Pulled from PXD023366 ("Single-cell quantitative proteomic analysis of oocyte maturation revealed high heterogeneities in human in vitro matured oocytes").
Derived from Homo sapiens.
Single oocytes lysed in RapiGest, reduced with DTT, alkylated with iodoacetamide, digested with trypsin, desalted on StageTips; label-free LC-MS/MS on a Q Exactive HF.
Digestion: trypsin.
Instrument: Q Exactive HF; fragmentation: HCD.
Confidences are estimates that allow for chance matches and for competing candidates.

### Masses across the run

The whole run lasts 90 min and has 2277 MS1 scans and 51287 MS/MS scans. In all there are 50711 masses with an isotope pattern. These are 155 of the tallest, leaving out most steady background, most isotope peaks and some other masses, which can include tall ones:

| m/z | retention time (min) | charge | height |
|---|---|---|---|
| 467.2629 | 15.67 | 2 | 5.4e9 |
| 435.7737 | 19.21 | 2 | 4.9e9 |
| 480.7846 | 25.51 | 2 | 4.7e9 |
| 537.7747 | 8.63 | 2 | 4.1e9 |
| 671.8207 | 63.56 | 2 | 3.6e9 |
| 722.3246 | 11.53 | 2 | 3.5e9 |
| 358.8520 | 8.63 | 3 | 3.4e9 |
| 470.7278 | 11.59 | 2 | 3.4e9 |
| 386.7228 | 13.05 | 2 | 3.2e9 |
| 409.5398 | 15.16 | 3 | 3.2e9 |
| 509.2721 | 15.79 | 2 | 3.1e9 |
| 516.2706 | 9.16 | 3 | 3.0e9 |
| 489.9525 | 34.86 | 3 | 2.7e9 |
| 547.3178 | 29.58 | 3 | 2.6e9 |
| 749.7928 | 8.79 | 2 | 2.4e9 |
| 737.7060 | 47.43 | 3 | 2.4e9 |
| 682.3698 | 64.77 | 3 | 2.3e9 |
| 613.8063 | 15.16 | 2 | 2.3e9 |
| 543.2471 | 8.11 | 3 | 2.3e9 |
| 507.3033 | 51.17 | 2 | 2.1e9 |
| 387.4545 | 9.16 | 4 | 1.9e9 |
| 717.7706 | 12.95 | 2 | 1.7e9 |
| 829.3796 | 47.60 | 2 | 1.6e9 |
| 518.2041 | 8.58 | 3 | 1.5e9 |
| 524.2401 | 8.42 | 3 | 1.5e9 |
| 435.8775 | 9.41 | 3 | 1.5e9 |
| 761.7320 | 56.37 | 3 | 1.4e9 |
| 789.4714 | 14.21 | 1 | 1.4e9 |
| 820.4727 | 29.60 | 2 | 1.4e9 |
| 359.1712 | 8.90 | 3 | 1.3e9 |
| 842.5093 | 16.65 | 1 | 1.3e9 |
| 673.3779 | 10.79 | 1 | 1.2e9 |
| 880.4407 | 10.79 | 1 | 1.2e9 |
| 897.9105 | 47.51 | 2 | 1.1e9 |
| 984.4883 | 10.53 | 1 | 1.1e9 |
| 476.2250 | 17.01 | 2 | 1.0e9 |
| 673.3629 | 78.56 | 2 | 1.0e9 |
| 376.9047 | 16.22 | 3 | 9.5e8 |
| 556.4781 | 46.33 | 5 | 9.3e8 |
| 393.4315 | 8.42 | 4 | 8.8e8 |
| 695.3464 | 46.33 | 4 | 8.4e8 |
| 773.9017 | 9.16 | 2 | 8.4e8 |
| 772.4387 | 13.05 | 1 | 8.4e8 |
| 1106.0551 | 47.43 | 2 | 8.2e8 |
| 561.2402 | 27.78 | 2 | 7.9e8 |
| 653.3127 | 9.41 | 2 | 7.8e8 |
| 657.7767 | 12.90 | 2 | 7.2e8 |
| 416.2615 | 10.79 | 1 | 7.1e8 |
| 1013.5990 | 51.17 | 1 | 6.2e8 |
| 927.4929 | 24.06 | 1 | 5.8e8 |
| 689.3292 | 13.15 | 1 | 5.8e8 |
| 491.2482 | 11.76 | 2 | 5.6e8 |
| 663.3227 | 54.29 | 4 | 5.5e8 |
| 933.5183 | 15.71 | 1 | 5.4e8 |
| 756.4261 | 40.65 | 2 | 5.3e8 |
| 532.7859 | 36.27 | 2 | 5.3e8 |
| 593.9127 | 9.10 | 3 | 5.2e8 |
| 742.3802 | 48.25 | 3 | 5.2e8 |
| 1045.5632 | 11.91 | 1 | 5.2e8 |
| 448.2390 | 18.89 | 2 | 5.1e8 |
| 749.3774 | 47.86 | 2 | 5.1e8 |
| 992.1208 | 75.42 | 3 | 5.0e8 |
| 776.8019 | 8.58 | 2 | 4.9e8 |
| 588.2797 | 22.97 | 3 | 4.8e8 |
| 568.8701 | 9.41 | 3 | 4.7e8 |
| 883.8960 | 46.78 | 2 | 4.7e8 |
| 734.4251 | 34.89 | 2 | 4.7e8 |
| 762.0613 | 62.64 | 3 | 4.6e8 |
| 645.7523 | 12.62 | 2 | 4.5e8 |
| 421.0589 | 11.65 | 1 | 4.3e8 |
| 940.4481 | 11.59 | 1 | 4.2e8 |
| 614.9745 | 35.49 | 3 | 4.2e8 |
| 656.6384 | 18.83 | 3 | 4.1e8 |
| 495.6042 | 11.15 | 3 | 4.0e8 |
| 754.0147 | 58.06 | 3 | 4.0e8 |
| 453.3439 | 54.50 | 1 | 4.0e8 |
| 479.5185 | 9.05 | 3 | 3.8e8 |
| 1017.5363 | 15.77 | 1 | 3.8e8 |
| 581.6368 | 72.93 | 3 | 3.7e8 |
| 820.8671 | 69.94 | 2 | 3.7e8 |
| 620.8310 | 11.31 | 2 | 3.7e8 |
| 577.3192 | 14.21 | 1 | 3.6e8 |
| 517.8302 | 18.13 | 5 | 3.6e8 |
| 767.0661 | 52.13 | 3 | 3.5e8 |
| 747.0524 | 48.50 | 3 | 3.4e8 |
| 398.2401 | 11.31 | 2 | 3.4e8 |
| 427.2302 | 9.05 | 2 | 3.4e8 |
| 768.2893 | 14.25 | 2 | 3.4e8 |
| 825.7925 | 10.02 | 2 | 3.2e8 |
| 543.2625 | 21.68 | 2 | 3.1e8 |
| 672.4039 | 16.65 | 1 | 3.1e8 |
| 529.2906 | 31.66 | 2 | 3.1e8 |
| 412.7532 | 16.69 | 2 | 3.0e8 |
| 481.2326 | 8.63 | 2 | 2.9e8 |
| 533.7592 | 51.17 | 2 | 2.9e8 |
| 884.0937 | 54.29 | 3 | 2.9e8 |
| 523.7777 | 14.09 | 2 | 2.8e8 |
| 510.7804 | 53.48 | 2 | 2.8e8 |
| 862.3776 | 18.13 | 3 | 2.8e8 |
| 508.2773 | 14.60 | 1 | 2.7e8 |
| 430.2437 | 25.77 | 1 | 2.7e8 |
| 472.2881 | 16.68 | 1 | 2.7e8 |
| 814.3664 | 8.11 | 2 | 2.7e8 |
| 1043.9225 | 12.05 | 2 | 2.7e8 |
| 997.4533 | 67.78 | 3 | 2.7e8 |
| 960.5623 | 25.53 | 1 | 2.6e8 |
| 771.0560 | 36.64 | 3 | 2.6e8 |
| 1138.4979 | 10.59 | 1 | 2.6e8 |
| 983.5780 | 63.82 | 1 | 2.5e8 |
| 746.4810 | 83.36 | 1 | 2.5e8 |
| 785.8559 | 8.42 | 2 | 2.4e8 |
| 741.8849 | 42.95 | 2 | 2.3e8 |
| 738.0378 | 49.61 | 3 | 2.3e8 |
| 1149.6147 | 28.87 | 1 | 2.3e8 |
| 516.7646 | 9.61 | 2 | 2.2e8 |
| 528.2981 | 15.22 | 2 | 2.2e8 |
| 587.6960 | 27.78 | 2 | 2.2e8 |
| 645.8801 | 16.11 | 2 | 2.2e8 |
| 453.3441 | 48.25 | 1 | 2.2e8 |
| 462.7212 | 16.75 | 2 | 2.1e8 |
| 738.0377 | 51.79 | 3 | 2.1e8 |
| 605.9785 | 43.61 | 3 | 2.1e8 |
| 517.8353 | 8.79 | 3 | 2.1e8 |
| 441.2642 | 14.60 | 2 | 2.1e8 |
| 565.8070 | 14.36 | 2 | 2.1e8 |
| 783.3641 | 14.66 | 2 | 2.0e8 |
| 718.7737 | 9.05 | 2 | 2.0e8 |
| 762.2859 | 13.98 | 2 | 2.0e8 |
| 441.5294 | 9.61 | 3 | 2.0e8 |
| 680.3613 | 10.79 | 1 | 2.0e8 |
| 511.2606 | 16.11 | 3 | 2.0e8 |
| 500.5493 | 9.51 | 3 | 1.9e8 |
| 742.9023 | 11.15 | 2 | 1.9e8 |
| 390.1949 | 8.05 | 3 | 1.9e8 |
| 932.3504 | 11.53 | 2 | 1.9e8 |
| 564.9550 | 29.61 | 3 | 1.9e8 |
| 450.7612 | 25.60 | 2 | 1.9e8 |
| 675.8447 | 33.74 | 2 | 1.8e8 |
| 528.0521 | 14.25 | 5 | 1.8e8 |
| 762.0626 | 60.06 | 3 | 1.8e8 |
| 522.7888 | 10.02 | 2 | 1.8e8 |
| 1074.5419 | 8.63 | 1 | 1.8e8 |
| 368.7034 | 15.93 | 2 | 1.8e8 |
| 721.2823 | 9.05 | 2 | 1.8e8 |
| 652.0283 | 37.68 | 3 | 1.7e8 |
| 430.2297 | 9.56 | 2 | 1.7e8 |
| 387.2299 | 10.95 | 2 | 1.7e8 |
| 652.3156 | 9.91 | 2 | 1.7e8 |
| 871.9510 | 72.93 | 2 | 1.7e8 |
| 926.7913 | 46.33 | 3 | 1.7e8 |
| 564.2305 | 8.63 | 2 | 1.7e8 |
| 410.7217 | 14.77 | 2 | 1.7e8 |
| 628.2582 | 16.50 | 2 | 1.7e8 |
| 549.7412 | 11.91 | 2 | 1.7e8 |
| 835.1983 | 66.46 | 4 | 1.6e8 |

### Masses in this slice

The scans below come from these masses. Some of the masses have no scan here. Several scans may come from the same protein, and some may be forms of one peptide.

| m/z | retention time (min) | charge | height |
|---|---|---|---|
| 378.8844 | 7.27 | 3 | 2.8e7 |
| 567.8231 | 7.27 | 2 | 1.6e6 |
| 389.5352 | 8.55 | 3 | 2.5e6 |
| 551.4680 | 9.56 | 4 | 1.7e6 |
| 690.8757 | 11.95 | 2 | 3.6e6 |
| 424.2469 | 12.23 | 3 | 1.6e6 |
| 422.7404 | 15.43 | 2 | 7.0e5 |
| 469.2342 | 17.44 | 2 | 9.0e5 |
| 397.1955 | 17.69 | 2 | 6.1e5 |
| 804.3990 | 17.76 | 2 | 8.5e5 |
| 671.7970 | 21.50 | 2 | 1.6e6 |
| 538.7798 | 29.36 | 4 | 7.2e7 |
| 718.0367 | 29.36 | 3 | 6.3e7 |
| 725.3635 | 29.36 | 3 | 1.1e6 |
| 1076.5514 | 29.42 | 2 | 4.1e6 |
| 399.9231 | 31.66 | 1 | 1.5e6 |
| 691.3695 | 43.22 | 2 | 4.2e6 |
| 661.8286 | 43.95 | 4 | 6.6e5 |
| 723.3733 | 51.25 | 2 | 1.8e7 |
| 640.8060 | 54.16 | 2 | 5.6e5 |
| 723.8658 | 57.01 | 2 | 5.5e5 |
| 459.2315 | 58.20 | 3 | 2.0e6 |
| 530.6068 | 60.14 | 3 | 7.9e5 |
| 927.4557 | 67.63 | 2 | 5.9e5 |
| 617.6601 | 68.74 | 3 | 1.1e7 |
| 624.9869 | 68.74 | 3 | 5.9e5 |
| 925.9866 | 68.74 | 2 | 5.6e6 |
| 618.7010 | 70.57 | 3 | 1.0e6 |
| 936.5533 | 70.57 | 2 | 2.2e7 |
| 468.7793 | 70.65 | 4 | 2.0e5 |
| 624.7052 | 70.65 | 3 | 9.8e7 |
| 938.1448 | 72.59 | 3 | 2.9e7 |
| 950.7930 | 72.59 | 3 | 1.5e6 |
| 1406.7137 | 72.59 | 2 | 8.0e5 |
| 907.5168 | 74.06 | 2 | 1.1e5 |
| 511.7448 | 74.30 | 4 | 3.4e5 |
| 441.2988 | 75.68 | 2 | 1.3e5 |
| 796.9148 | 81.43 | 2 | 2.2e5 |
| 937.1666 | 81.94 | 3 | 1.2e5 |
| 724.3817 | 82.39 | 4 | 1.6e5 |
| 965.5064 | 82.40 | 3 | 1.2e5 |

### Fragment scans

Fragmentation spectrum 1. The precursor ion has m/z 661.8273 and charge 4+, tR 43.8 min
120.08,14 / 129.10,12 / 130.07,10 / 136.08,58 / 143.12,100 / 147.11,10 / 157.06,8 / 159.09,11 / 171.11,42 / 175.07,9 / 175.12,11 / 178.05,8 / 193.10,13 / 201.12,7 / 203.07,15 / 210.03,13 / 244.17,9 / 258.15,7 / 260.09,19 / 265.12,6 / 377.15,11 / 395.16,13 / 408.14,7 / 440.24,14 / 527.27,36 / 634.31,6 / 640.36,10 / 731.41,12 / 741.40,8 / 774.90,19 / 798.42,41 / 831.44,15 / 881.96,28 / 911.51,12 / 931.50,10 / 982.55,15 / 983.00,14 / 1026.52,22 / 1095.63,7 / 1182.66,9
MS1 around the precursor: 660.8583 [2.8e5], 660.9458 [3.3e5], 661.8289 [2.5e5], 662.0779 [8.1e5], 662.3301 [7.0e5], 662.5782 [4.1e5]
Assignments: [(175.12, "y1"), (440.24, "y4"), (527.27, "y5"), (640.36, "y6"), (741.40, "y7"), (798.42, "y8"), (911.51, "y9"), (982.55, "y10"), (1095.63, "y11"), (1182.66, "y12"), (774.90, "y16²⁺"), (831.44, "y17²⁺"), (881.96, "y18²⁺"), (931.50, "y19²⁺"), (983.00, "y20²⁺"), (1026.52, "y21²⁺"), (171.11, "b2"), (258.15, "b3"), (143.12, "a2"), (175.07, "internal SD-CO"), (201.12, "internal VT"), (203.07, "internal SD"), (260.09, "internal SDG"), (136.08, "immonium Y")]
Match: AVSDGYSCVTLGGDHSLAIGTISGHAR (99%)
Protein: Arginase-2, mitochondrial (ARG2, P78540)

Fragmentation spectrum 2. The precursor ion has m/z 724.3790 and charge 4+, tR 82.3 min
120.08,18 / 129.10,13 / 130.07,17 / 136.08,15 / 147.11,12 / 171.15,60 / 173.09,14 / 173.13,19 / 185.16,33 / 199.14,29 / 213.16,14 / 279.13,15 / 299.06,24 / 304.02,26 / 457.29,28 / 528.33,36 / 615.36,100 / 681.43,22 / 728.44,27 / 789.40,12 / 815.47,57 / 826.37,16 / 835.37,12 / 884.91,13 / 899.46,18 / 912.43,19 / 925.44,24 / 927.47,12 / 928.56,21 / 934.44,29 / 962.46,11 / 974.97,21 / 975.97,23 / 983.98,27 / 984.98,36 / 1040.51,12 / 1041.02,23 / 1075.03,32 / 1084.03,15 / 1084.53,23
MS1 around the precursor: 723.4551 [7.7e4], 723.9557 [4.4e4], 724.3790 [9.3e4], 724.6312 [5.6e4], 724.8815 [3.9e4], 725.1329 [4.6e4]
Assignments: [(147.11, "y1"), (457.29, "y4"), (528.33, "y5"), (615.36, "y6"), (728.44, "y7"), (815.47, "y8"), (928.56, "y9"), (899.46, "y25³⁺"), (199.14, "b2"), (129.10, "y1-H2O"), (171.15, "a2"), (185.16, "internal LV-CO"), (213.16, "internal LV"), (120.08, "immonium F")]
Match: VVFGPELVSLGPEEQFTVLSLSAGRPK + a calcium ion in place of two protons (+37.947 Da) (site open) (40%)
Protein: Major vault protein (MVP, Q14764), if the peptide is right

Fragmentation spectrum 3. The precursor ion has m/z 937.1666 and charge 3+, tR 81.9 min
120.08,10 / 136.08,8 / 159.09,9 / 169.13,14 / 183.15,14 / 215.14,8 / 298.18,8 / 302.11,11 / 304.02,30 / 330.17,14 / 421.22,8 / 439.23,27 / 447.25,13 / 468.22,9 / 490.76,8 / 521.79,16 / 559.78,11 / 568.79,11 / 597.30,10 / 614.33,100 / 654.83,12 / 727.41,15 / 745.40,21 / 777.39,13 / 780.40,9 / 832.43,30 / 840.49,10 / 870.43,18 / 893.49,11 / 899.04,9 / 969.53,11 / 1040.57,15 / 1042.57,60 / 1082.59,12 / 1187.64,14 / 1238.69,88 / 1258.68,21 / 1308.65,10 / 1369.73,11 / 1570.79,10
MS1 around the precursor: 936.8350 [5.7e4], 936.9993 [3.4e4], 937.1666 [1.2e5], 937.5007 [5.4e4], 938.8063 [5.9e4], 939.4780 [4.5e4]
Assignments: [(745.40, "y6"), (832.43, "y7"), (1042.57, "y9"), (521.79, "y9²⁺"), (1238.69, "y11"), (1369.73, "y12"), (439.23, "b4"), (780.40, "b7"), (893.49, "b8"), (447.25, "b8²⁺"), (490.76, "b9²⁺"), (1570.79, "b15"), (421.22, "b4-H2O"), (568.79, "b11-H2O²⁺"), (1308.65, "b13-H2O"), (654.83, "b13-H2O²⁺"), (215.14, "internal TI"), (298.18, "internal PIS"), (120.08, "immonium F")]
Match: HSTIPPFLSSSATLMPVPISPPFTQR via the M+1 peak (90%)
Protein: Immunoglobulin superfamily member 10 (IGSF10, Q6WRI0)

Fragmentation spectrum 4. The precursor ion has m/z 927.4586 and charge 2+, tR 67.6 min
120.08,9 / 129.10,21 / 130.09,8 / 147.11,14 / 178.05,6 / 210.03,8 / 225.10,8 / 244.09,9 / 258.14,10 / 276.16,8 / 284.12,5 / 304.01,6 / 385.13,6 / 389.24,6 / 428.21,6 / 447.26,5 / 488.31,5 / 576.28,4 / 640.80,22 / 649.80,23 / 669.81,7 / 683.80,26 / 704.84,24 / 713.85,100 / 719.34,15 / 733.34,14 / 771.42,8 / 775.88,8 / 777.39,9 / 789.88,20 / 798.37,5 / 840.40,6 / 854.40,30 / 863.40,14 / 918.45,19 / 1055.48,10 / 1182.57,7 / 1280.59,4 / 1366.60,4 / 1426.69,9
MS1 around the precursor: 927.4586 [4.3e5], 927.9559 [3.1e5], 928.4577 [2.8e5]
Assignments: [(147.11, "y1"), (276.16, "y2"), (389.24, "y3"), (488.31, "y4"), (1182.57, "y10"), (1426.69, "y12"), (713.85, "y12²⁺"), (428.21, "b4"), (1366.60, "b12"), (129.10, "y1-H2O"), (130.09, "y1-NH3"), (258.14, "y2-H2O"), (704.84, "y12-H2O²⁺"), (918.45, "p-H2O²⁺"), (244.09, "internal QD"), (120.08, "immonium F")]
Match: LAQDPFPLYPGEVLEK, carrying a potassium ion in place of a proton (+37.956 Da) at an undetermined site (40%)
Protein: Major vault protein (MVP, Q14764), if the peptide is right

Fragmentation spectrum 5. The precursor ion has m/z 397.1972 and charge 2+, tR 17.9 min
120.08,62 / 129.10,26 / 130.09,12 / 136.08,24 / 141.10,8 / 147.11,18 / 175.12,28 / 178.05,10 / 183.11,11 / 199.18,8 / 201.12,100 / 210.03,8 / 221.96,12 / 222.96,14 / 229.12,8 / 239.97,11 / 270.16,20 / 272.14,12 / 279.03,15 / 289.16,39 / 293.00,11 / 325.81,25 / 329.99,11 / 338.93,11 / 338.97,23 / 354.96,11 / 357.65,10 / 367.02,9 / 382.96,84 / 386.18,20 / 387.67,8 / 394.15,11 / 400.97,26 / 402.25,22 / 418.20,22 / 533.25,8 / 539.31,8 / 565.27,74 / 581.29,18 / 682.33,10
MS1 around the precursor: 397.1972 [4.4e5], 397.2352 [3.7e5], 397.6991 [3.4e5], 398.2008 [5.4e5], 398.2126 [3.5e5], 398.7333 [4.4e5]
Assignments: none made
Match: unidentified

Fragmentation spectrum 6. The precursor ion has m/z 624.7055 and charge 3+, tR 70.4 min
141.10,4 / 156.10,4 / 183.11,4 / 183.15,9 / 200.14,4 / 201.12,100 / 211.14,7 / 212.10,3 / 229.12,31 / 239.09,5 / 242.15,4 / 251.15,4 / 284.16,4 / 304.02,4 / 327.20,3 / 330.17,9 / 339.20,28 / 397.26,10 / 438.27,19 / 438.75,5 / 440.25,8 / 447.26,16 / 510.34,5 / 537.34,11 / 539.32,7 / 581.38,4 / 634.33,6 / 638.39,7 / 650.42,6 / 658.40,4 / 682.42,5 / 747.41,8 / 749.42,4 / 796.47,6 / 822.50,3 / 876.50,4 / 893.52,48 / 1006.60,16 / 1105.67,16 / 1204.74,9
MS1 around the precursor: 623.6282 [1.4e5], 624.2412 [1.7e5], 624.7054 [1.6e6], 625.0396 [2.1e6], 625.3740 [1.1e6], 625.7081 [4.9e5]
Assignments: [(397.26, "y3"), (510.34, "y4"), (581.38, "y5"), (682.42, "y6"), (796.47, "y7"), (893.52, "y8"), (447.26, "y8²⁺"), (1006.60, "y9"), (1105.67, "y10"), (1204.74, "y11"), (822.50, "y15²⁺"), (229.12, "b2"), (330.17, "b3"), (876.50, "y8-NH3"), (438.75, "y8-NH3²⁺"), (658.40, "y12-NH3²⁺"), (749.42, "b7-H2O"), (201.12, "a2"), (183.15, "internal PL-CO"), (211.14, "internal PL"), (212.10, "internal PN"), (242.15, "internal LQ"), (251.15, "internal LH"), (327.20, "internal QVV"), (339.20, "internal PLQ"), (438.27, "internal PLQV"), (440.25, "internal TPLQ"), (537.34, "internal PLQVV"), (634.33, "internal PNTALH"), (650.42, "internal PLQVVL")]
Match: DITPLQVVLPNTALHLK (99%)
Protein: Major vault protein (MVP, Q14764)

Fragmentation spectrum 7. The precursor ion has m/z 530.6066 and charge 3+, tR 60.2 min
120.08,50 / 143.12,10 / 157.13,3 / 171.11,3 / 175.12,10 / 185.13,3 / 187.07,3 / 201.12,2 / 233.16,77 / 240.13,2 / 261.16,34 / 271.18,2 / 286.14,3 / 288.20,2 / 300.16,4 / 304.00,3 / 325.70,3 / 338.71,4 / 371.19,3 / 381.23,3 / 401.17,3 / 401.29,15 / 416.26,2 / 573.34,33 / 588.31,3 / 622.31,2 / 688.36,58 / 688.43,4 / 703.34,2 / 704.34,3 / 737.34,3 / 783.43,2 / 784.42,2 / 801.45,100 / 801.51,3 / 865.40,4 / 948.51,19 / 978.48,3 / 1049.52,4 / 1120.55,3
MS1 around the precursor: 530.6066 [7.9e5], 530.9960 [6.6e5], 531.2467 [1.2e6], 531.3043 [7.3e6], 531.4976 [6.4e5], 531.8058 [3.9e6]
Assignments: [(175.12, "y1"), (622.31, "y4"), (737.34, "y5"), (865.40, "y6"), (978.48, "y7"), (1049.52, "y8"), (1120.55, "y9"), (171.11, "b2"), (286.14, "b3"), (143.12, "a2"), (120.08, "immonium F")]
Match: AVDALAALQDFYHR (99%)
Protein: ATP-dependent RNA helicase DHX58 (DHX58, Q96C10)
Probably mixed in: LFLDGDILR, charge 2, m/z 531.31; its peaks: b2 261.16, y2 288.20, y3 401.29, y5 573.34, y6 688.36, y7 801.45, y8 948.51

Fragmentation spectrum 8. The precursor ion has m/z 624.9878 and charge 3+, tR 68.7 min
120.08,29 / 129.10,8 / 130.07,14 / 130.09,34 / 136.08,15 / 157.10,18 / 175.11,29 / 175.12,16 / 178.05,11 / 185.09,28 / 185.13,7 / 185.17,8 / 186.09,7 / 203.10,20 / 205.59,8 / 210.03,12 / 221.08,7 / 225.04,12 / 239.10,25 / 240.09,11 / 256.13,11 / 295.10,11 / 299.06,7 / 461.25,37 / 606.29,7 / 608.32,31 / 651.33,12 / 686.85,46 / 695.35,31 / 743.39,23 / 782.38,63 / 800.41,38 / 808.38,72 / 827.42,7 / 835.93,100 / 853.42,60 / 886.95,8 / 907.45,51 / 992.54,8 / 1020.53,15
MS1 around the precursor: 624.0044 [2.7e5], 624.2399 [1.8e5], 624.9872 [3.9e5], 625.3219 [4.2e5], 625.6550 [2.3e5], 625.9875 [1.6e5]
Assignments: [(175.12, "y1"), (461.25, "y4"), (608.32, "y5"), (695.35, "y6"), (782.38, "y7"), (853.42, "y8"), (651.33, "y12²⁺"), (686.85, "y13²⁺"), (743.39, "y14²⁺"), (800.41, "y15²⁺"), (835.93, "y16²⁺"), (203.10, "b2"), (808.38, "b8"), (907.45, "b9"), (1020.53, "b10"), (827.42, "y16-NH3²⁺"), (185.09, "b2-H2O"), (256.13, "b3-H2O"), (175.11, "a2"), (992.54, "a10"), (185.13, "internal LA"), (186.09, "internal AN"), (120.08, "immonium F")]
Match: TTANLAVDVIASSFGQTR, carrying a sodium ion in place of a proton (+21.982 Da) at an undetermined site (90%)
Protein: Arginase-2, mitochondrial (ARG2, P78540)

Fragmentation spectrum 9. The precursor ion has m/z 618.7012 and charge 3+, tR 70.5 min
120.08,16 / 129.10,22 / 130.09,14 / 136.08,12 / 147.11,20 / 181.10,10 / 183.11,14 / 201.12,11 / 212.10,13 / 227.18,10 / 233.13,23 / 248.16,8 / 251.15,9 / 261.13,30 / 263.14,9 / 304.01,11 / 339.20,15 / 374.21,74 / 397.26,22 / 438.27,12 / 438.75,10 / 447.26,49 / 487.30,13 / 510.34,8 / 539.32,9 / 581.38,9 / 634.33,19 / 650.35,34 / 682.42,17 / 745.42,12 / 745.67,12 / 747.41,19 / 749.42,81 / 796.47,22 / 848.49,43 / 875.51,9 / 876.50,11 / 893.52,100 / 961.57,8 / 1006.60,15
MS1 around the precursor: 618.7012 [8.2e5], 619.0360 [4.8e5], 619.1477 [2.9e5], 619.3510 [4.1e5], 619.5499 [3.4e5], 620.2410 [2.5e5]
Assignments: [(147.11, "y1"), (397.26, "y3"), (510.34, "y4"), (581.38, "y5"), (682.42, "y6"), (796.47, "y7"), (893.52, "y8"), (447.26, "y8²⁺"), (1006.60, "y9"), (650.35, "b6"), (749.42, "b7"), (848.49, "b8"), (961.57, "b9"), (129.10, "y1-H2O"), (130.09, "y1-NH3"), (875.51, "y8-H2O"), (876.50, "y8-NH3"), (438.75, "y8-NH3²⁺"), (183.11, "a2"), (212.10, "internal PN"), (251.15, "internal LH"), (339.20, "internal PLQ"), (438.27, "internal PLQV"), (634.33, "internal PNTALH")]
Match: D[-18.0106]ITPLQVVLPNTALHLK (45%) / DIT[-18.0106]PLQVVLPNTALHLK (40%)
Localization is not certain.
Protein: Major vault protein (MVP, Q14764)

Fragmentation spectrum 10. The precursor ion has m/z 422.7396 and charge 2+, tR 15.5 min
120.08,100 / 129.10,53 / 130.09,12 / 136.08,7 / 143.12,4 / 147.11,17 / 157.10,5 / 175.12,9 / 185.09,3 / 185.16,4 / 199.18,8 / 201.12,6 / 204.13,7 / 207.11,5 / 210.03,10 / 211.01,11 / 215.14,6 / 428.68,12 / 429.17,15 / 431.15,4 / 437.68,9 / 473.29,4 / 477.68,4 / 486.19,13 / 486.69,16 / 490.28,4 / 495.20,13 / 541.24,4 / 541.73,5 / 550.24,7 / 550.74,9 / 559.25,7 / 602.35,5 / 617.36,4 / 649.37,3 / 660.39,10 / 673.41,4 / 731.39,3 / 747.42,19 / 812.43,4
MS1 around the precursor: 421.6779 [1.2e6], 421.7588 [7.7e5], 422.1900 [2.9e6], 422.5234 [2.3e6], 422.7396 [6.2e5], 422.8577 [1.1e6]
Assignments: [(147.11, "y1"), (602.35, "y5"), (731.39, "y6"), (129.10, "y1-H2O"), (130.09, "y1-NH3"), (215.14, "a2")]
Match: IELDQVK (80%) / PSGLIMAR (10%)
The evidence is split between these peptides.
Protein: Coiled-coil domain-containing protein 90B, mitochondrial (CCDC90B, Q9GZT6), if the peptide is right

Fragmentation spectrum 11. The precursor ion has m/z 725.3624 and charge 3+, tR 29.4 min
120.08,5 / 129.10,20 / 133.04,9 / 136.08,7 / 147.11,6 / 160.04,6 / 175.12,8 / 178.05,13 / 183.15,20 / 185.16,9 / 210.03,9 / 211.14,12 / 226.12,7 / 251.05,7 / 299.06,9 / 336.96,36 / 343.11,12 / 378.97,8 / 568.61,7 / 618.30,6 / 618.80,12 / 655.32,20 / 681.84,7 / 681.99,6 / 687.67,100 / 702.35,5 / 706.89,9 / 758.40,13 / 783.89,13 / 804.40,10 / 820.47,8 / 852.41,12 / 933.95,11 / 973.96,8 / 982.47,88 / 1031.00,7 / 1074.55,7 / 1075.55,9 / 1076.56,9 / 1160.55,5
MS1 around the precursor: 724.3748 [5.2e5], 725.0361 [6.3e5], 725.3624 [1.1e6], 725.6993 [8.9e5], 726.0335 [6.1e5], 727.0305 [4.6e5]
Assignments: [(175.12, "y1"), (804.40, "y7"), (702.35, "y12²⁺"), (783.89, "y13²⁺"), (852.41, "y14²⁺"), (933.95, "y15²⁺"), (982.47, "y16²⁺"), (655.32, "y16³⁺"), (1031.00, "y17²⁺"), (687.67, "y17³⁺"), (211.14, "b2"), (973.96, "y16-NH3²⁺"), (183.15, "a2"), (136.08, "immonium Y")]
Match: IPPYHYIHVLDQNSNVSR with a sodium ion in place of a proton (+21.982 Da) (unlocalised) (40%)
Protein: Major vault protein (MVP, Q14764), if the peptide is right

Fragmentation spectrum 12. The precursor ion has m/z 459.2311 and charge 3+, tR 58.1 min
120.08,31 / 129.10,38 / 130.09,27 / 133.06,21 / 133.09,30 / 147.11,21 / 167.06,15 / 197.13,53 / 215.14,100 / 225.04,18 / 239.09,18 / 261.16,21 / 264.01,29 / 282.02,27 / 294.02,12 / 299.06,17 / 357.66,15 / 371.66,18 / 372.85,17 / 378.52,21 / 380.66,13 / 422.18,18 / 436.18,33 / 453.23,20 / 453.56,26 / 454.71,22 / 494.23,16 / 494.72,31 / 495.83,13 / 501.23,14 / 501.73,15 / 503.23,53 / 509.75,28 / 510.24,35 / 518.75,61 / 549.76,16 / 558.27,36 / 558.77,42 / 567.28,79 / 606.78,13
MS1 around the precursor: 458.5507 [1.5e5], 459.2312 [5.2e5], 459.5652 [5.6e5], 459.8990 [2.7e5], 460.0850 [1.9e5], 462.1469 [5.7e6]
Assignments: [(147.11, "y1"), (261.16, "y2"), (518.75, "y9²⁺"), (567.28, "y10²⁺"), (378.52, "y10³⁺"), (129.10, "y1-H2O"), (130.09, "y1-NH3"), (509.75, "y9-H2O²⁺"), (510.24, "y9-NH3²⁺"), (558.27, "y10-H2O²⁺"), (558.77, "y10-NH3²⁺"), (215.14, "a2"), (453.23, "p-H2O³⁺"), (453.56, "p-NH3³⁺")]
Match: ELPPGVEELLNK with a calcium ion in place of two protons (+37.947 Da); the site is not settled (40%)
Protein: Major vault protein (MVP, Q14764), if the peptide is right

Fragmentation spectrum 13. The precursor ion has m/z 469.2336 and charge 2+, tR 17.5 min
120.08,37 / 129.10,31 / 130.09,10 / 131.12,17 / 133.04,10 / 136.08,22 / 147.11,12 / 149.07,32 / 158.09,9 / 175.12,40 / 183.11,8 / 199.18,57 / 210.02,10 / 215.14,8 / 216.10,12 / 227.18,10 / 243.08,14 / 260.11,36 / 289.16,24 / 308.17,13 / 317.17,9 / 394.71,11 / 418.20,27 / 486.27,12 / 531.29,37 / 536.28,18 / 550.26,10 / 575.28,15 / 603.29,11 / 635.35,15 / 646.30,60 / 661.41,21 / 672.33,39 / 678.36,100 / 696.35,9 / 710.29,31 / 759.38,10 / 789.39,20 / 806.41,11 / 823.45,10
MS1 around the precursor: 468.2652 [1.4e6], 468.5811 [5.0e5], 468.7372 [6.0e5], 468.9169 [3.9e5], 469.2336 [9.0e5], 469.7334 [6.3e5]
Assignments: [(175.12, "y1"), (289.16, "y3"), (418.20, "y4"), (531.29, "y5"), (678.36, "y6"), (806.41, "y7"), (260.11, "b2"), (158.09, "y1-NH3"), (789.39, "y7-NH3"), (394.71, "y7-H2O²⁺"), (243.08, "b2-NH3"), (120.08, "immonium F")]
Match: MQFIEGGR (99%)
Protein: Protein transport protein Sec24C (SEC24C, P53992) (or a close relative)

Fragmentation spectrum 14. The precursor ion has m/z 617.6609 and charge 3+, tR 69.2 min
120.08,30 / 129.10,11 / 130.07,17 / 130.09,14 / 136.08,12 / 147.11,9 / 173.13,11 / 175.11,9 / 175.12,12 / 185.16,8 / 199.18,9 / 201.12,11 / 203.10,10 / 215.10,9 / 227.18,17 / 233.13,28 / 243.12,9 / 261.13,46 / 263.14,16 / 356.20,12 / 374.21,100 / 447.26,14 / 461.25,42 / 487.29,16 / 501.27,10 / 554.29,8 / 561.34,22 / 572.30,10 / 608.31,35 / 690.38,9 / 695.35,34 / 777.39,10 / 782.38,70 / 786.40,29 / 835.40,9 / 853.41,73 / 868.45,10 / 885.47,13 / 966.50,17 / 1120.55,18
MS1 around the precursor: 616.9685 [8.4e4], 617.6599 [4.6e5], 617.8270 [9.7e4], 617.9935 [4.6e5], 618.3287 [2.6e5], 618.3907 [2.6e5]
Against scan 8, the neutral mass is about 21.98 Da lighter. Recurring here: scan 8's b2, y1, y4, y5, y6, y7 and y8. Moved by the same mass: that scan's b8 to 786.40, b9 to 885.47.
Assignments: [(175.12, "y1"), (461.25, "y4"), (608.31, "y5"), (695.35, "y6"), (782.38, "y7"), (853.41, "y8"), (966.50, "y9"), (203.10, "b2"), (501.27, "b5"), (572.30, "b6"), (786.40, "b8"), (885.47, "b9"), (835.40, "y8-H2O"), (554.29, "b6-H2O"), (868.45, "b9-NH3"), (175.11, "a2"), (215.10, "internal VD"), (120.08, "immonium F")]
Match: TTANLAVDVIASSFGQTR (99%)
Protein: Arginase-2, mitochondrial (ARG2, P78540)

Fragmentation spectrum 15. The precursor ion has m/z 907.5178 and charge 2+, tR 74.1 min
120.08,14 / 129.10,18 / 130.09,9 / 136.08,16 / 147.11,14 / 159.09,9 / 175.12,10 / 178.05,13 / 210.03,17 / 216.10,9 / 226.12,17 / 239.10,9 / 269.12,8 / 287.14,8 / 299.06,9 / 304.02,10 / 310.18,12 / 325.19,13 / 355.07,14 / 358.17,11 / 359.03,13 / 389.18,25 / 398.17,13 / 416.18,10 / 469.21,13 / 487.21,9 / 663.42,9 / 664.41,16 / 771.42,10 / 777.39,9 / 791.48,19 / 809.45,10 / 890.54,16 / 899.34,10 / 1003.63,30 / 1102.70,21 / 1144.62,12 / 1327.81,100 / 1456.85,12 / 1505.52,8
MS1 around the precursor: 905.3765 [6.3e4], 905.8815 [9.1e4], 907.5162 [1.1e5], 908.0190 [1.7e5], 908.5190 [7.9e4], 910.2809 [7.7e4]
Assignments: [(175.12, "y1"), (663.42, "y5"), (791.48, "y6"), (890.54, "y7"), (1003.63, "y8"), (1102.70, "y9"), (1327.81, "y11"), (664.41, "y11²⁺"), (1456.85, "y12"), (287.14, "b4"), (358.17, "b5"), (487.21, "b6"), (269.12, "b4-H2O"), (469.21, "b6-H2O"), (216.10, "internal ASG"), (226.12, "internal PQ"), (325.19, "internal PQV"), (136.08, "immonium Y")]
Match: AASGAEPQVLVQYLVLR (99%)
Protein: Putative peptidyl-tRNA hydrolase PTRHD1 (PTRHD1, Q6GMV3)

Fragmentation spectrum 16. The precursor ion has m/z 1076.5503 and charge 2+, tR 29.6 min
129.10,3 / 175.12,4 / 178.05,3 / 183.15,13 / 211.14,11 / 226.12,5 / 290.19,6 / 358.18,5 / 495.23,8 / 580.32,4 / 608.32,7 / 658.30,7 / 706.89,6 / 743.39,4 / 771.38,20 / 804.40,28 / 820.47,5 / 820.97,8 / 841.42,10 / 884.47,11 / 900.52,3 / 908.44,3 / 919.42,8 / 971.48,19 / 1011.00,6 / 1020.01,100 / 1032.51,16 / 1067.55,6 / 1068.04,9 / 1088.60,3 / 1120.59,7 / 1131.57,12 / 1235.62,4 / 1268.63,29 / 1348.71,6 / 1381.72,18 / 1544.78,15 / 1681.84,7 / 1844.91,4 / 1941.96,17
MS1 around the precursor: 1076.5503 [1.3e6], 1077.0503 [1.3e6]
Assignments: [(175.12, "y1"), (804.40, "y7"), (919.42, "y8"), (1032.51, "y9"), (1131.57, "y10"), (1268.63, "y11"), (1381.72, "y12"), (1544.78, "y13"), (1681.84, "y14"), (841.42, "y14²⁺"), (1844.91, "y15"), (1941.96, "y16"), (971.48, "y16²⁺"), (1020.01, "y17²⁺"), (211.14, "b2"), (608.32, "b5"), (771.38, "b6"), (884.47, "b7"), (1120.59, "b9"), (1348.71, "b11"), (1011.00, "y17-H2O²⁺"), (290.19, "b3-H2O"), (183.15, "a2"), (580.32, "a5"), (743.39, "a6"), (1067.55, "p-H2O²⁺"), (1068.04, "p-NH3²⁺"), (358.18, "internal PPY"), (495.23, "internal PPYH"), (658.30, "internal PPYHY")]
Match: IPPYHYIHVLDQNSNVSR (99%)
Protein: Major vault protein (MVP, Q14764)

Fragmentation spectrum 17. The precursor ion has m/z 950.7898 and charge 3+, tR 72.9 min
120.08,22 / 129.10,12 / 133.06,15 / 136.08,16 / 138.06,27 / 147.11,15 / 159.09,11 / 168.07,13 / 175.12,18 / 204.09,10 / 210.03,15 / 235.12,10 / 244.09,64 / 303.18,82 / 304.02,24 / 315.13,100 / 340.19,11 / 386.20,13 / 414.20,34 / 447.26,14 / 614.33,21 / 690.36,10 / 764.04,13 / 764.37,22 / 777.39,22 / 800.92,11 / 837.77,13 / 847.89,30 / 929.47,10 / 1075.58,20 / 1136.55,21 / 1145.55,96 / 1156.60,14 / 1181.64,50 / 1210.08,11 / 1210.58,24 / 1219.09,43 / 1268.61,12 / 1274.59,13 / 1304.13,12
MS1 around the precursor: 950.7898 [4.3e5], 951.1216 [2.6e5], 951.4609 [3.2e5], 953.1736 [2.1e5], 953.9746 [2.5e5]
Assignments: [(175.12, "y1"), (303.18, "y2"), (614.33, "y5"), (929.47, "y8"), (1156.60, "y10"), (1145.55, "y21²⁺"), (1219.09, "y22²⁺"), (1268.61, "y23²⁺"), (1304.13, "y24²⁺"), (244.09, "b2"), (315.13, "b3"), (414.20, "b4"), (1136.55, "y21-H2O²⁺"), (1210.08, "y22-H2O²⁺"), (1210.58, "y22-NH3²⁺"), (386.20, "a4"), (120.08, "immonium F")]
Match: DQAVFPQNGLVVSSVDVQSVEPVDQR plus a calcium ion in place of two protons (+37.947 Da), site not determined (40%)
Protein: Major vault protein (MVP, Q14764), if the peptide is right

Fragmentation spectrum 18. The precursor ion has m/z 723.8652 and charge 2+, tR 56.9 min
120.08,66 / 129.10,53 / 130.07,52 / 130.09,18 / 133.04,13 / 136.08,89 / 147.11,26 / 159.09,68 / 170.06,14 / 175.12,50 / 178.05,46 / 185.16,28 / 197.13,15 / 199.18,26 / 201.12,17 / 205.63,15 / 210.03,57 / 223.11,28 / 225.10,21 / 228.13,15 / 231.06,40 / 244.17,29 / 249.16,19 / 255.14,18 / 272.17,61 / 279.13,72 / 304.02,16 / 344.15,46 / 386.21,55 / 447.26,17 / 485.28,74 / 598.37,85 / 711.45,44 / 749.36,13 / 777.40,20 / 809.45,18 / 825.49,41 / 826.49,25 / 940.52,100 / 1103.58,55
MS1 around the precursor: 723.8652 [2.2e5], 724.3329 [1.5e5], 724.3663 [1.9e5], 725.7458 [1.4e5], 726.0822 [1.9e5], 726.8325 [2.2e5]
Assignments: [(175.12, "y1"), (272.17, "y2"), (386.21, "y3"), (485.28, "y4"), (598.37, "y5"), (711.45, "y6"), (825.49, "y7"), (940.52, "y8"), (1103.58, "y9"), (231.06, "b2"), (344.15, "b3"), (255.14, "y2-NH3"), (228.13, "internal NL"), (136.08, "immonium Y")]
Match: DDLYN[+0.9840]NLIVNPR (65%) / DDLYNN[+0.9840]LIVNPR (35%)
Localization is not certain.
Protein: Arginase-2, mitochondrial (ARG2, P78540)

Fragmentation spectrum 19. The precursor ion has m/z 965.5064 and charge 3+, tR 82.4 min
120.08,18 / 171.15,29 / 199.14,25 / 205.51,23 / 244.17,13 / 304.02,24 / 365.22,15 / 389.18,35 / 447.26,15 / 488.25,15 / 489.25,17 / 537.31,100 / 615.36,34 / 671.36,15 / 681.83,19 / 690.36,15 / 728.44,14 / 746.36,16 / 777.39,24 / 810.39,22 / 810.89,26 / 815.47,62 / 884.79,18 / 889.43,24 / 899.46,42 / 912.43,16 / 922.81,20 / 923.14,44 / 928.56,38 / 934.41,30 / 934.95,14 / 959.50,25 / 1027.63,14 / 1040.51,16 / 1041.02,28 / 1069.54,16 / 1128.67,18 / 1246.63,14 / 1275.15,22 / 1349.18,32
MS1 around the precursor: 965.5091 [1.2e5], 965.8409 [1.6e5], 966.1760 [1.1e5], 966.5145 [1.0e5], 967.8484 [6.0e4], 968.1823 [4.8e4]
Assignments: [(244.17, "y2"), (615.36, "y6"), (728.44, "y7"), (815.47, "y8"), (928.56, "y9"), (1027.63, "y10"), (1128.67, "y11"), (1246.63, "y23²⁺"), (1275.15, "y24²⁺"), (899.46, "y25³⁺"), (199.14, "b2"), (171.15, "a2"), (959.50, "p-H2O³⁺"), (120.08, "immonium F")]
Match: VVFGPELVSLGPEEQFTVLSLSAGRPK plus a calcium ion in place of two protons (+37.947 Da), site not determined (40%)
Protein: Major vault protein (MVP, Q14764), if the peptide is right

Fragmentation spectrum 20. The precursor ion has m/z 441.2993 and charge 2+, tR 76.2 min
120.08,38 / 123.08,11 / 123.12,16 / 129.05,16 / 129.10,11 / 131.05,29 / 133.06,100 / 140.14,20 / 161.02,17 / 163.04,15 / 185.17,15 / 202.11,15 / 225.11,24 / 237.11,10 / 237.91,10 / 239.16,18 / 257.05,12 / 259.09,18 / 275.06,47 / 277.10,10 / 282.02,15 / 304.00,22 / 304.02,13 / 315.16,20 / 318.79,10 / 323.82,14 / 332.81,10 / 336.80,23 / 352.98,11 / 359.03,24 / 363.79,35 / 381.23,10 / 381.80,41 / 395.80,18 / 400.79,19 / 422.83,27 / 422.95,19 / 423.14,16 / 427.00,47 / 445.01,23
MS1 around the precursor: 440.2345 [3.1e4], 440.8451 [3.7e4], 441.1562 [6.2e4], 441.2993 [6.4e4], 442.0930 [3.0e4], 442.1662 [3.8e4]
Assignments: none made
Match: unidentified

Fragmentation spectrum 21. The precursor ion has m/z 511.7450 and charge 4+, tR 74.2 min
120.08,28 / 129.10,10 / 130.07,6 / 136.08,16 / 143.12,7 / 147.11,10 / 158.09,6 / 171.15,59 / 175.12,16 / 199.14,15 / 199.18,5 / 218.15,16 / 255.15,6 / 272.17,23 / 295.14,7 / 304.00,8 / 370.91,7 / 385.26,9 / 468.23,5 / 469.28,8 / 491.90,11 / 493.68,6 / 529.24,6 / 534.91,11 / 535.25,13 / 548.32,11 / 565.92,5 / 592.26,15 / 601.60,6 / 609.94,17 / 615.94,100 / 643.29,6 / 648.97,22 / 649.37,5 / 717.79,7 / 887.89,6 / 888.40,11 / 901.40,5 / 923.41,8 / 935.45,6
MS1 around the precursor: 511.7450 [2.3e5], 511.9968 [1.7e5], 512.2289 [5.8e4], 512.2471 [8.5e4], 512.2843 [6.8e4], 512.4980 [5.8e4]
Assignments: [(175.12, "y1"), (272.17, "y2"), (385.26, "y3"), (548.32, "y4"), (649.37, "y5"), (887.89, "y15²⁺"), (923.41, "y16²⁺"), (199.14, "b2"), (158.09, "y1-NH3"), (255.15, "y2-NH3"), (171.15, "a2"), (120.08, "immonium F"), (136.08, "immonium Y"), (888.40, "y15²⁺+i")]
Match: VVAGDEWLFEGPGTYIPR + a potassium ion in place of a proton (+37.956 Da) (site open) (40%)
Protein: Major vault protein (MVP, Q14764), if the peptide is right

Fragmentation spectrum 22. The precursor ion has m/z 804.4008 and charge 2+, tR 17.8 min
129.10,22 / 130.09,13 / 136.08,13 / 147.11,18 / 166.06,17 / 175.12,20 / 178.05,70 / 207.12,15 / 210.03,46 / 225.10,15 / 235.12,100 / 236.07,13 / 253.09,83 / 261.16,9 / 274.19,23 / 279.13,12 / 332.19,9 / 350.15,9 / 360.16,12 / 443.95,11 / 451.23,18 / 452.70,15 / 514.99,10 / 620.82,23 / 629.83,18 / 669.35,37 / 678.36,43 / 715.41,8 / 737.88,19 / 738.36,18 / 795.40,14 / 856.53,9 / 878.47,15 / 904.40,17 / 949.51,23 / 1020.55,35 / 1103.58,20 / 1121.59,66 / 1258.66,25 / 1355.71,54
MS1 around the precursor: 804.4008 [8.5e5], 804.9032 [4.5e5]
Assignments: [(175.12, "y1"), (715.41, "y6"), (878.47, "y7"), (949.51, "y8"), (1020.55, "y9"), (1121.59, "y10"), (1258.66, "y11"), (629.83, "y11²⁺"), (1355.71, "y12"), (678.36, "y12²⁺"), (253.09, "b2"), (350.15, "b3"), (1103.58, "y10-H2O"), (620.82, "y11-H2O²⁺"), (669.35, "y12-H2O²⁺"), (737.88, "y13-H2O²⁺"), (225.10, "a2"), (795.40, "p-H2O²⁺"), (207.12, "internal HP-CO"), (235.12, "internal HP"), (136.08, "immonium Y")]
Match: DHPHTAAYLQELGR (99%)
Protein: Putative peptidyl-tRNA hydrolase PTRHD1 (PTRHD1, Q6GMV3)

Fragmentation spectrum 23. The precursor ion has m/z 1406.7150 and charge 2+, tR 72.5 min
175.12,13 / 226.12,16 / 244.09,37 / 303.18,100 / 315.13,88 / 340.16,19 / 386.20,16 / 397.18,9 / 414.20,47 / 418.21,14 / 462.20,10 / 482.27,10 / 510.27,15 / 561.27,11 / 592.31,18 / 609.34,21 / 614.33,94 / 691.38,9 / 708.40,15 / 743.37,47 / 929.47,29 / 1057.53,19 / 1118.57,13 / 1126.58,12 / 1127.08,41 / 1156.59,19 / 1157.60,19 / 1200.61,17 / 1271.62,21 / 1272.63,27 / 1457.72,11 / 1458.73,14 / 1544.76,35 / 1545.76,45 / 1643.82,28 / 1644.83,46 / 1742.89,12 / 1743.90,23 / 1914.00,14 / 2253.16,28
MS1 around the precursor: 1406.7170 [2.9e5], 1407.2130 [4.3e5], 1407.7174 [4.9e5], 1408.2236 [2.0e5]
Assignments: [(175.12, "y1"), (303.18, "y2"), (418.21, "y3"), (614.33, "y5"), (743.37, "y6"), (929.47, "y8"), (1057.53, "y9"), (1156.59, "y10"), (1271.62, "y11"), (1457.72, "y13"), (1544.76, "y14"), (1643.82, "y15"), (1742.89, "y16"), (1126.58, "y21²⁺"), (244.09, "b2"), (315.13, "b3"), (414.20, "b4"), (561.27, "b5"), (386.20, "a4"), (226.12, "internal PQ"), (340.16, "internal PQN"), (397.18, "internal PQNG"), (510.27, "internal PQNGL"), (609.34, "internal PQNGLV"), (1157.60, "y10+i"), (1272.63, "y11+i"), (1458.73, "y13+i"), (1545.76, "y14+i"), (1644.83, "y15+i"), (1743.90, "y16+i")]
Match: DQAVFPQNGLVVSSVDVQSVEPVDQR (99%)
Protein: Major vault protein (MVP, Q14764)

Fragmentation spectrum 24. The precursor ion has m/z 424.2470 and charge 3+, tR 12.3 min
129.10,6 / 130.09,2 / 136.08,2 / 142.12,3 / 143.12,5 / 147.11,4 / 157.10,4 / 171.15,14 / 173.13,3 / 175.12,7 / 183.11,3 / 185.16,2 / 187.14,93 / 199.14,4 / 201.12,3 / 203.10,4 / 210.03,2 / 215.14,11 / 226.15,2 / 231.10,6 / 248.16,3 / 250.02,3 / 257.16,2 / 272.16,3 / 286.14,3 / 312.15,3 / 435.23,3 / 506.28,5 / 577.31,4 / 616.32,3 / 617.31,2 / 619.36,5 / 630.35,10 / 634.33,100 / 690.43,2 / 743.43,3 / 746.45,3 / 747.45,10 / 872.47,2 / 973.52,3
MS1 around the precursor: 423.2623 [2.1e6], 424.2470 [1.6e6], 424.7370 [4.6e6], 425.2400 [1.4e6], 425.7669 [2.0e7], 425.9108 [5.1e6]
Assignments: [(147.11, "y1"), (203.10, "y3²⁺"), (630.35, "y5"), (743.43, "y6"), (872.47, "y7"), (973.52, "y8"), (199.14, "b2"), (129.10, "y1-H2O"), (130.09, "y1-NH3"), (171.15, "a2")]
Match: VVVTEIPKEEK (90%)
Protein: 60 kDa heat shock protein, mitochondrial (HSPD1, P10809)

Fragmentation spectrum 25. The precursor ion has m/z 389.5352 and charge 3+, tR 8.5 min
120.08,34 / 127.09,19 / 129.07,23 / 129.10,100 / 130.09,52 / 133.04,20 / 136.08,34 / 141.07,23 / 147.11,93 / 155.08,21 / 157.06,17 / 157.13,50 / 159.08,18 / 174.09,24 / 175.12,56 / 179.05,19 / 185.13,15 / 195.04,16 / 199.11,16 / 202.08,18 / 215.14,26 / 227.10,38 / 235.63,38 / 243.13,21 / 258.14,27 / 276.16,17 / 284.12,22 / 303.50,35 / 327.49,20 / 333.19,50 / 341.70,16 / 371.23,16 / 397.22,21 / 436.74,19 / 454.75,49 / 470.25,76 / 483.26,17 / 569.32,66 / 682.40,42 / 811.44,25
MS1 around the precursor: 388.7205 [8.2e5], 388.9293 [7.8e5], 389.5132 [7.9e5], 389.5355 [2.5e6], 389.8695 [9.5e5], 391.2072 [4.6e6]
Assignments: [(175.12, "y1"), (333.19, "y3"), (470.25, "y4"), (235.63, "y4²⁺"), (569.32, "y5"), (682.40, "y6"), (341.70, "y6²⁺"), (811.44, "y7"), (454.75, "y8²⁺"), (303.50, "y8³⁺"), (483.26, "y9²⁺"), (202.08, "b2"), (276.16, "y5-H2O²⁺"), (397.22, "y7-H2O²⁺"), (174.09, "a2"), (284.12, "internal GPE")]
Match: NSGPEIVHASR (99%)
Protein: Poly(A)-specific ribonuclease PNLDC1 (PNLDC1, Q8NA58)

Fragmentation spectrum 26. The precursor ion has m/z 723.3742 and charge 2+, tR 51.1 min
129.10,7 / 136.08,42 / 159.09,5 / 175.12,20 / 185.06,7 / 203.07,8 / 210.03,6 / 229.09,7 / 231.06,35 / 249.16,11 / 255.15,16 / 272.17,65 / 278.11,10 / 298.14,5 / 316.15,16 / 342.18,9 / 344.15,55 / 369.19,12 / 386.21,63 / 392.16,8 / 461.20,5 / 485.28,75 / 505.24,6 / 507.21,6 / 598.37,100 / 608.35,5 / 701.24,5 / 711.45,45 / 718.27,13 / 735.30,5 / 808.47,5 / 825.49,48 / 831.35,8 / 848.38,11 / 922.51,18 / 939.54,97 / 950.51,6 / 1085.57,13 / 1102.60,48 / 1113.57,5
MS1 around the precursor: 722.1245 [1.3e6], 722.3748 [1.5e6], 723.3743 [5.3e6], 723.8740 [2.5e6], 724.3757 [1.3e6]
Assignments: [(175.12, "y1"), (272.17, "y2"), (386.21, "y3"), (485.28, "y4"), (598.37, "y5"), (711.45, "y6"), (825.49, "y7"), (939.54, "y8"), (1102.60, "y9"), (608.35, "y10²⁺"), (231.06, "b2"), (344.15, "b3"), (507.21, "b4"), (735.30, "b6"), (848.38, "b7"), (255.15, "y2-NH3"), (369.19, "y3-NH3"), (808.47, "y7-NH3"), (922.51, "y8-NH3"), (1085.57, "y9-NH3"), (718.27, "b6-NH3"), (831.35, "b7-NH3"), (203.07, "a2"), (316.15, "a3"), (229.09, "internal NN"), (278.11, "internal YN"), (342.18, "internal NNL"), (392.16, "internal YNN"), (505.24, "internal LYNN"), (136.08, "immonium Y")]
Match: DDLYNNLIVNPR (99%)
Protein: Arginase-2, mitochondrial (ARG2, P78540)

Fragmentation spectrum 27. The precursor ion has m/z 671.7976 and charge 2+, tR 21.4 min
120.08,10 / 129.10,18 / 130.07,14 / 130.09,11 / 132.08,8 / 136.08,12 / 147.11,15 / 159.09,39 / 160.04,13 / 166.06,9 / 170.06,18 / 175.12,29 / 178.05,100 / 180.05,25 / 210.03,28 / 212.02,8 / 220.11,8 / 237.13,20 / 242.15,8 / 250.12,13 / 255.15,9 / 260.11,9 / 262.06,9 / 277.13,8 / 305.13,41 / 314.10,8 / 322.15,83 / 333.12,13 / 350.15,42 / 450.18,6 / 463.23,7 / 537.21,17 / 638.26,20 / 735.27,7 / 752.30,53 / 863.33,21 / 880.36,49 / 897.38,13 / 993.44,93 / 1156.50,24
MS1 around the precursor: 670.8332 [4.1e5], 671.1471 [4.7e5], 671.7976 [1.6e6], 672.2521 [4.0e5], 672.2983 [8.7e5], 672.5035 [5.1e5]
Assignments: [(175.12, "y1"), (450.18, "y3"), (537.21, "y4"), (638.26, "y5"), (752.30, "y6"), (880.36, "y7"), (993.44, "y8"), (1156.50, "y9"), (350.15, "b2"), (463.23, "b3"), (735.27, "y6-NH3"), (863.33, "y7-NH3"), (322.15, "a2"), (242.15, "internal LQ"), (136.08, "immonium Y"), (159.09, "immonium W")]
Match: WYLQNTSC[+57.0215]DR (99%)
Protein: Poly(A)-specific ribonuclease PNLDC1 (PNLDC1, Q8NA58)

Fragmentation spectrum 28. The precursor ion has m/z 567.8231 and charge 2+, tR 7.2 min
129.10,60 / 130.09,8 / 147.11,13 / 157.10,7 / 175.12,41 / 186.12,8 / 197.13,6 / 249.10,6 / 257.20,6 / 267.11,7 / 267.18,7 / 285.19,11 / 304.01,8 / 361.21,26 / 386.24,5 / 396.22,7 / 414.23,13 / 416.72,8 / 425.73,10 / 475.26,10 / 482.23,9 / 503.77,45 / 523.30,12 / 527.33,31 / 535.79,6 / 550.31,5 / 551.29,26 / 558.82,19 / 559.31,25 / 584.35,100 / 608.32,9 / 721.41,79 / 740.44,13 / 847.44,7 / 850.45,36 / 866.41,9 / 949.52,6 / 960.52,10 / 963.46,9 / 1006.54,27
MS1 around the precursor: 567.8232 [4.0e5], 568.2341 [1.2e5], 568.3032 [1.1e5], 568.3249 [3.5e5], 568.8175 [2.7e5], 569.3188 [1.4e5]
Assignments: [(175.12, "y1"), (527.33, "y5"), (584.35, "y6"), (721.41, "y7"), (361.21, "y7²⁺"), (850.45, "y8"), (425.73, "y8²⁺"), (949.52, "y9"), (475.26, "y9²⁺"), (1006.54, "y10"), (503.77, "y10²⁺"), (186.12, "b2"), (285.19, "b3"), (414.23, "b4"), (551.29, "b5"), (608.32, "b6"), (847.44, "b9"), (960.52, "b10"), (416.72, "y8-H2O²⁺"), (267.18, "b3-H2O"), (396.22, "b4-H2O"), (257.20, "a3"), (386.24, "a4"), (523.30, "a5"), (558.82, "p-H2O²⁺"), (559.31, "p-NH3²⁺"), (129.10, "internal GV-CO"), (157.10, "internal GV"), (249.10, "internal EH-H2O"), (267.11, "internal EH")]
Match: KGVEHGPAAIR (99%)
Protein: Arginase-2, mitochondrial (ARG2, P78540)

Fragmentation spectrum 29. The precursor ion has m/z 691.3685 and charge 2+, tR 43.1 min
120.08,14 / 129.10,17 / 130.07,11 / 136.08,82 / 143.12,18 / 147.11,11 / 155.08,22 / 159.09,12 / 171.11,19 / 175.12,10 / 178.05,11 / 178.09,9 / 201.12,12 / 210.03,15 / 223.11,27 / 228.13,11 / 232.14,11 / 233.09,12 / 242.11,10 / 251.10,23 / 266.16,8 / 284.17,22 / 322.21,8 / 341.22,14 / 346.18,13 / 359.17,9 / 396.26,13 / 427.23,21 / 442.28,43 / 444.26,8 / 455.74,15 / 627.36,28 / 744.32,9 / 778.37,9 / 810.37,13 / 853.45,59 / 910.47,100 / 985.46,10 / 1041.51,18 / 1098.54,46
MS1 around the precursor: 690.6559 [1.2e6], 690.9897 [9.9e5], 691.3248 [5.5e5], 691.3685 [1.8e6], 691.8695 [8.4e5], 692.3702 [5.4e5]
Assignments: [(175.12, "y1"), (232.14, "y2"), (442.28, "y4"), (627.36, "y6"), (853.45, "y8"), (427.23, "y8²⁺"), (910.47, "y9"), (455.74, "y9²⁺"), (1041.51, "y10"), (1098.54, "y11"), (171.11, "b2"), (341.22, "b4"), (143.12, "a2"), (155.08, "internal GP"), (359.17, "internal LGMG")]
Match: GLLGMGPEGQPLGR (99%)
Protein: Major vault protein (MVP, Q14764)

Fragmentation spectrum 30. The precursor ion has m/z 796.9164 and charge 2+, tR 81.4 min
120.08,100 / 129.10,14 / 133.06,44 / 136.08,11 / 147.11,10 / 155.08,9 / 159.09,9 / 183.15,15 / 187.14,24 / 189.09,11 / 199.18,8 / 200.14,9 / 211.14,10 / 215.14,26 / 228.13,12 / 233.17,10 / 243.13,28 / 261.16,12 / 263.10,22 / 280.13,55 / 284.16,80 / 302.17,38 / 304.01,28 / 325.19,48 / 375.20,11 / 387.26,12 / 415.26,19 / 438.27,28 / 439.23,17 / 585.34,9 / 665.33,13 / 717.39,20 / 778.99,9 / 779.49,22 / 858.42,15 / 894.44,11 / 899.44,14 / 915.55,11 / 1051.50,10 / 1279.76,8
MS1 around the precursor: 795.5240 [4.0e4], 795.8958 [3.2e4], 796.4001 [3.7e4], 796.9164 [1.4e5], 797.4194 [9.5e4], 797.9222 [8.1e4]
Assignments: [(133.06, "y1"), (280.13, "y2"), (717.39, "y6"), (189.09, "b2"), (302.17, "b3"), (415.26, "b4"), (263.10, "y2-NH3"), (375.20, "y3-H2O"), (284.16, "b3-H2O"), (858.42, "b9-H2O"), (387.26, "a4"), (183.15, "internal PI-CO"), (187.14, "internal TL-CO"), (200.14, "internal IN-CO"), (211.14, "internal PI"), (215.14, "internal TL"), (228.13, "internal IN"), (233.17, "internal LF-CO"), (261.16, "internal LF"), (325.19, "internal PIN"), (438.27, "internal PINL"), (585.34, "internal PINLF"), (120.08, "immonium F")]
Match: STLITDGSTPINLFN (90%)
Protein: Major vault protein (MVP, Q14764)

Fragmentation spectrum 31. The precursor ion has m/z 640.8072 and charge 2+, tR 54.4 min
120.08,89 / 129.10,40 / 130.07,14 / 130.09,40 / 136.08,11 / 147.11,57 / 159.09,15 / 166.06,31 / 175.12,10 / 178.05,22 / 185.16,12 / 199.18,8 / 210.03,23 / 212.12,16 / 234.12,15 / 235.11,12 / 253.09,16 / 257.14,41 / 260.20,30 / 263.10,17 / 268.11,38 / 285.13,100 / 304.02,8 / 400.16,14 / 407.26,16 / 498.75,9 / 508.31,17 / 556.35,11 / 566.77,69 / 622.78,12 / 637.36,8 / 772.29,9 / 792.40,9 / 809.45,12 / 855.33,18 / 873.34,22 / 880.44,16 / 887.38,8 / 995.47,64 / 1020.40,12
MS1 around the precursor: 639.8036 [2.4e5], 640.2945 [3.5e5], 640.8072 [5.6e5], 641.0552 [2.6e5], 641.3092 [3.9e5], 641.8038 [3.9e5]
Assignments: none made
Match: unassigned

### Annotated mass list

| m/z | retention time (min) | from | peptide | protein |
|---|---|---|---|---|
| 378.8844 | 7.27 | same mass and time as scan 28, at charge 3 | KGVEHGPAAIR | ARG2 |
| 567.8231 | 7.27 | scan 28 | KGVEHGPAAIR | ARG2 |
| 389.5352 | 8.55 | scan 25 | NSGPEIVHASR | PNLDC1 |
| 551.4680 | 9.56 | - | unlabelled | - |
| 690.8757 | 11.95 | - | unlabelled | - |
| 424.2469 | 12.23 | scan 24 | VVVTEIPKEEK | HSPD1 |
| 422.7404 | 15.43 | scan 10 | IELDQVK (uncertain) | CCDC90B, if the peptide is right |
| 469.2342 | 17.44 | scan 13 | MQFIEGGR | SEC24C (or a close relative) |
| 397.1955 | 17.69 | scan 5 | unlabelled | - |
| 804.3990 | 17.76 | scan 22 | DHPHTAAYLQELGR | PTRHD1 |
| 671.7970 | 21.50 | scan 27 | WYLQNTSC[+57.0215]DR | PNLDC1 |
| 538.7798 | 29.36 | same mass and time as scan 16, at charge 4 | IPPYHYIHVLDQNSNVSR | MVP |
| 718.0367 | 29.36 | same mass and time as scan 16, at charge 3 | IPPYHYIHVLDQNSNVSR | MVP |
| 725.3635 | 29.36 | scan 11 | IPPYHYIHVLDQNSNVSR and a sodium ion in place of a proton (+21.982 Da), position not fixed by the fragments (only a guess) | MVP, if the peptide is right |
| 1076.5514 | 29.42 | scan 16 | IPPYHYIHVLDQNSNVSR | MVP |
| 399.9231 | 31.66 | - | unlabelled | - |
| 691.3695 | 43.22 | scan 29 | GLLGMGPEGQPLGR | MVP |
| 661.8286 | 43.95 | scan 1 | AVSDGYSCVTLGGDHSLAIGTISGHAR | ARG2 |
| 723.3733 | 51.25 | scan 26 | DDLYNNLIVNPR | ARG2 |
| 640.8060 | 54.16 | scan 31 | unlabelled | - |
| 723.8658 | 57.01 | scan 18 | DDLYN[+0.9840]NLIVNPR (site uncertain) | ARG2 |
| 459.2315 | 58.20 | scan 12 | ELPPGVEELLNK with a calcium ion in place of two protons (+37.947 Da); the site is not settled (only a guess) | MVP, if the peptide is right |
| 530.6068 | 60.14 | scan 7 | AVDALAALQDFYHR | DHX58 |
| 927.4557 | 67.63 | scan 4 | LAQDPFPLYPGEVLEK, carrying a potassium ion in place of a proton (+37.956 Da) at an undetermined site (only a guess) | MVP, if the peptide is right |
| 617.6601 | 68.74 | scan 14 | TTANLAVDVIASSFGQTR | ARG2 |
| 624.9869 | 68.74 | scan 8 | TTANLAVDVIASSFGQTR with a sodium ion in place of a proton (+21.982 Da) (unlocalised) | ARG2 |
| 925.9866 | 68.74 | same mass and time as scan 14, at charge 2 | TTANLAVDVIASSFGQTR | ARG2 |
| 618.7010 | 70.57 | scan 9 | D[-18.0106]ITPLQVVLPNTALHLK (site uncertain) | MVP |
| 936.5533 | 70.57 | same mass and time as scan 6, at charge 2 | DITPLQVVLPNTALHLK | MVP |
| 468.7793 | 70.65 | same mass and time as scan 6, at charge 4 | DITPLQVVLPNTALHLK | MVP |
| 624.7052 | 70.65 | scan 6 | DITPLQVVLPNTALHLK | MVP |
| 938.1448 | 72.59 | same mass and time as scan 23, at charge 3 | DQAVFPQNGLVVSSVDVQSVEPVDQR | MVP |
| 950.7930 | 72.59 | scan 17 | DQAVFPQNGLVVSSVDVQSVEPVDQR and a calcium ion in place of two protons (+37.947 Da), position not fixed by the fragments (only a guess) | MVP, if the peptide is right |
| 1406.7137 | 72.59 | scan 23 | DQAVFPQNGLVVSSVDVQSVEPVDQR | MVP |
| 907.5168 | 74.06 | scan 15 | AASGAEPQVLVQYLVLR | PTRHD1 |
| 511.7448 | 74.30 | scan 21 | VVAGDEWLFEGPGTYIPR and a potassium ion in place of a proton (+37.956 Da), position not fixed by the fragments (only a guess) | MVP, if the peptide is right |
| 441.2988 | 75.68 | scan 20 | unlabelled | - |
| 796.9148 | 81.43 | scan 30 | STLITDGSTPINLFN | MVP |
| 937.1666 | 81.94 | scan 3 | HSTIPPFLSSSATLMPVPISPPFTQR via the M+1 peak | IGSF10 |
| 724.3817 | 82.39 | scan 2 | VVFGPELVSLGPEEQFTVLSLSAGRPK, carrying a calcium ion in place of two protons (+37.947 Da) at an undetermined site (only a guess) | MVP, if the peptide is right |
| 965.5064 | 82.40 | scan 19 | VVFGPELVSLGPEEQFTVLSLSAGRPK with a calcium ion in place of two protons (+37.947 Da); the site is not settled (only a guess) | MVP, if the peptide is right |

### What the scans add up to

- Scans 1, 8, 14, 18, 26 and 28: 4 peptides of Arginase-2, mitochondrial (ARG2, P78540). These scans cover residues 40-50, 79-90, 106-132 and 310-327 of its 354 residues.
- Scans 6, 9, 16, 23, 29 and 30: 5 peptides of Major vault protein (MVP, Q14764). These scans cover residues 10-27, 108-124, 624-649, 829-843 and 847-860 of its 893 residues. Scans 2, 4, 11, 12, 17, 19 and 21 may belong here too.
- Scans 15 and 22: 2 peptides of Putative peptidyl-tRNA hydrolase PTRHD1 (PTRHD1, Q6GMV3). These scans cover residues 16-32 and 64-77 of its 140 residues.
- Scans 25 and 27: 2 peptides of Poly(A)-specific ribonuclease PNLDC1 (PNLDC1, Q8NA58). These scans cover residues 214-223 and 328-338 of its 520 residues.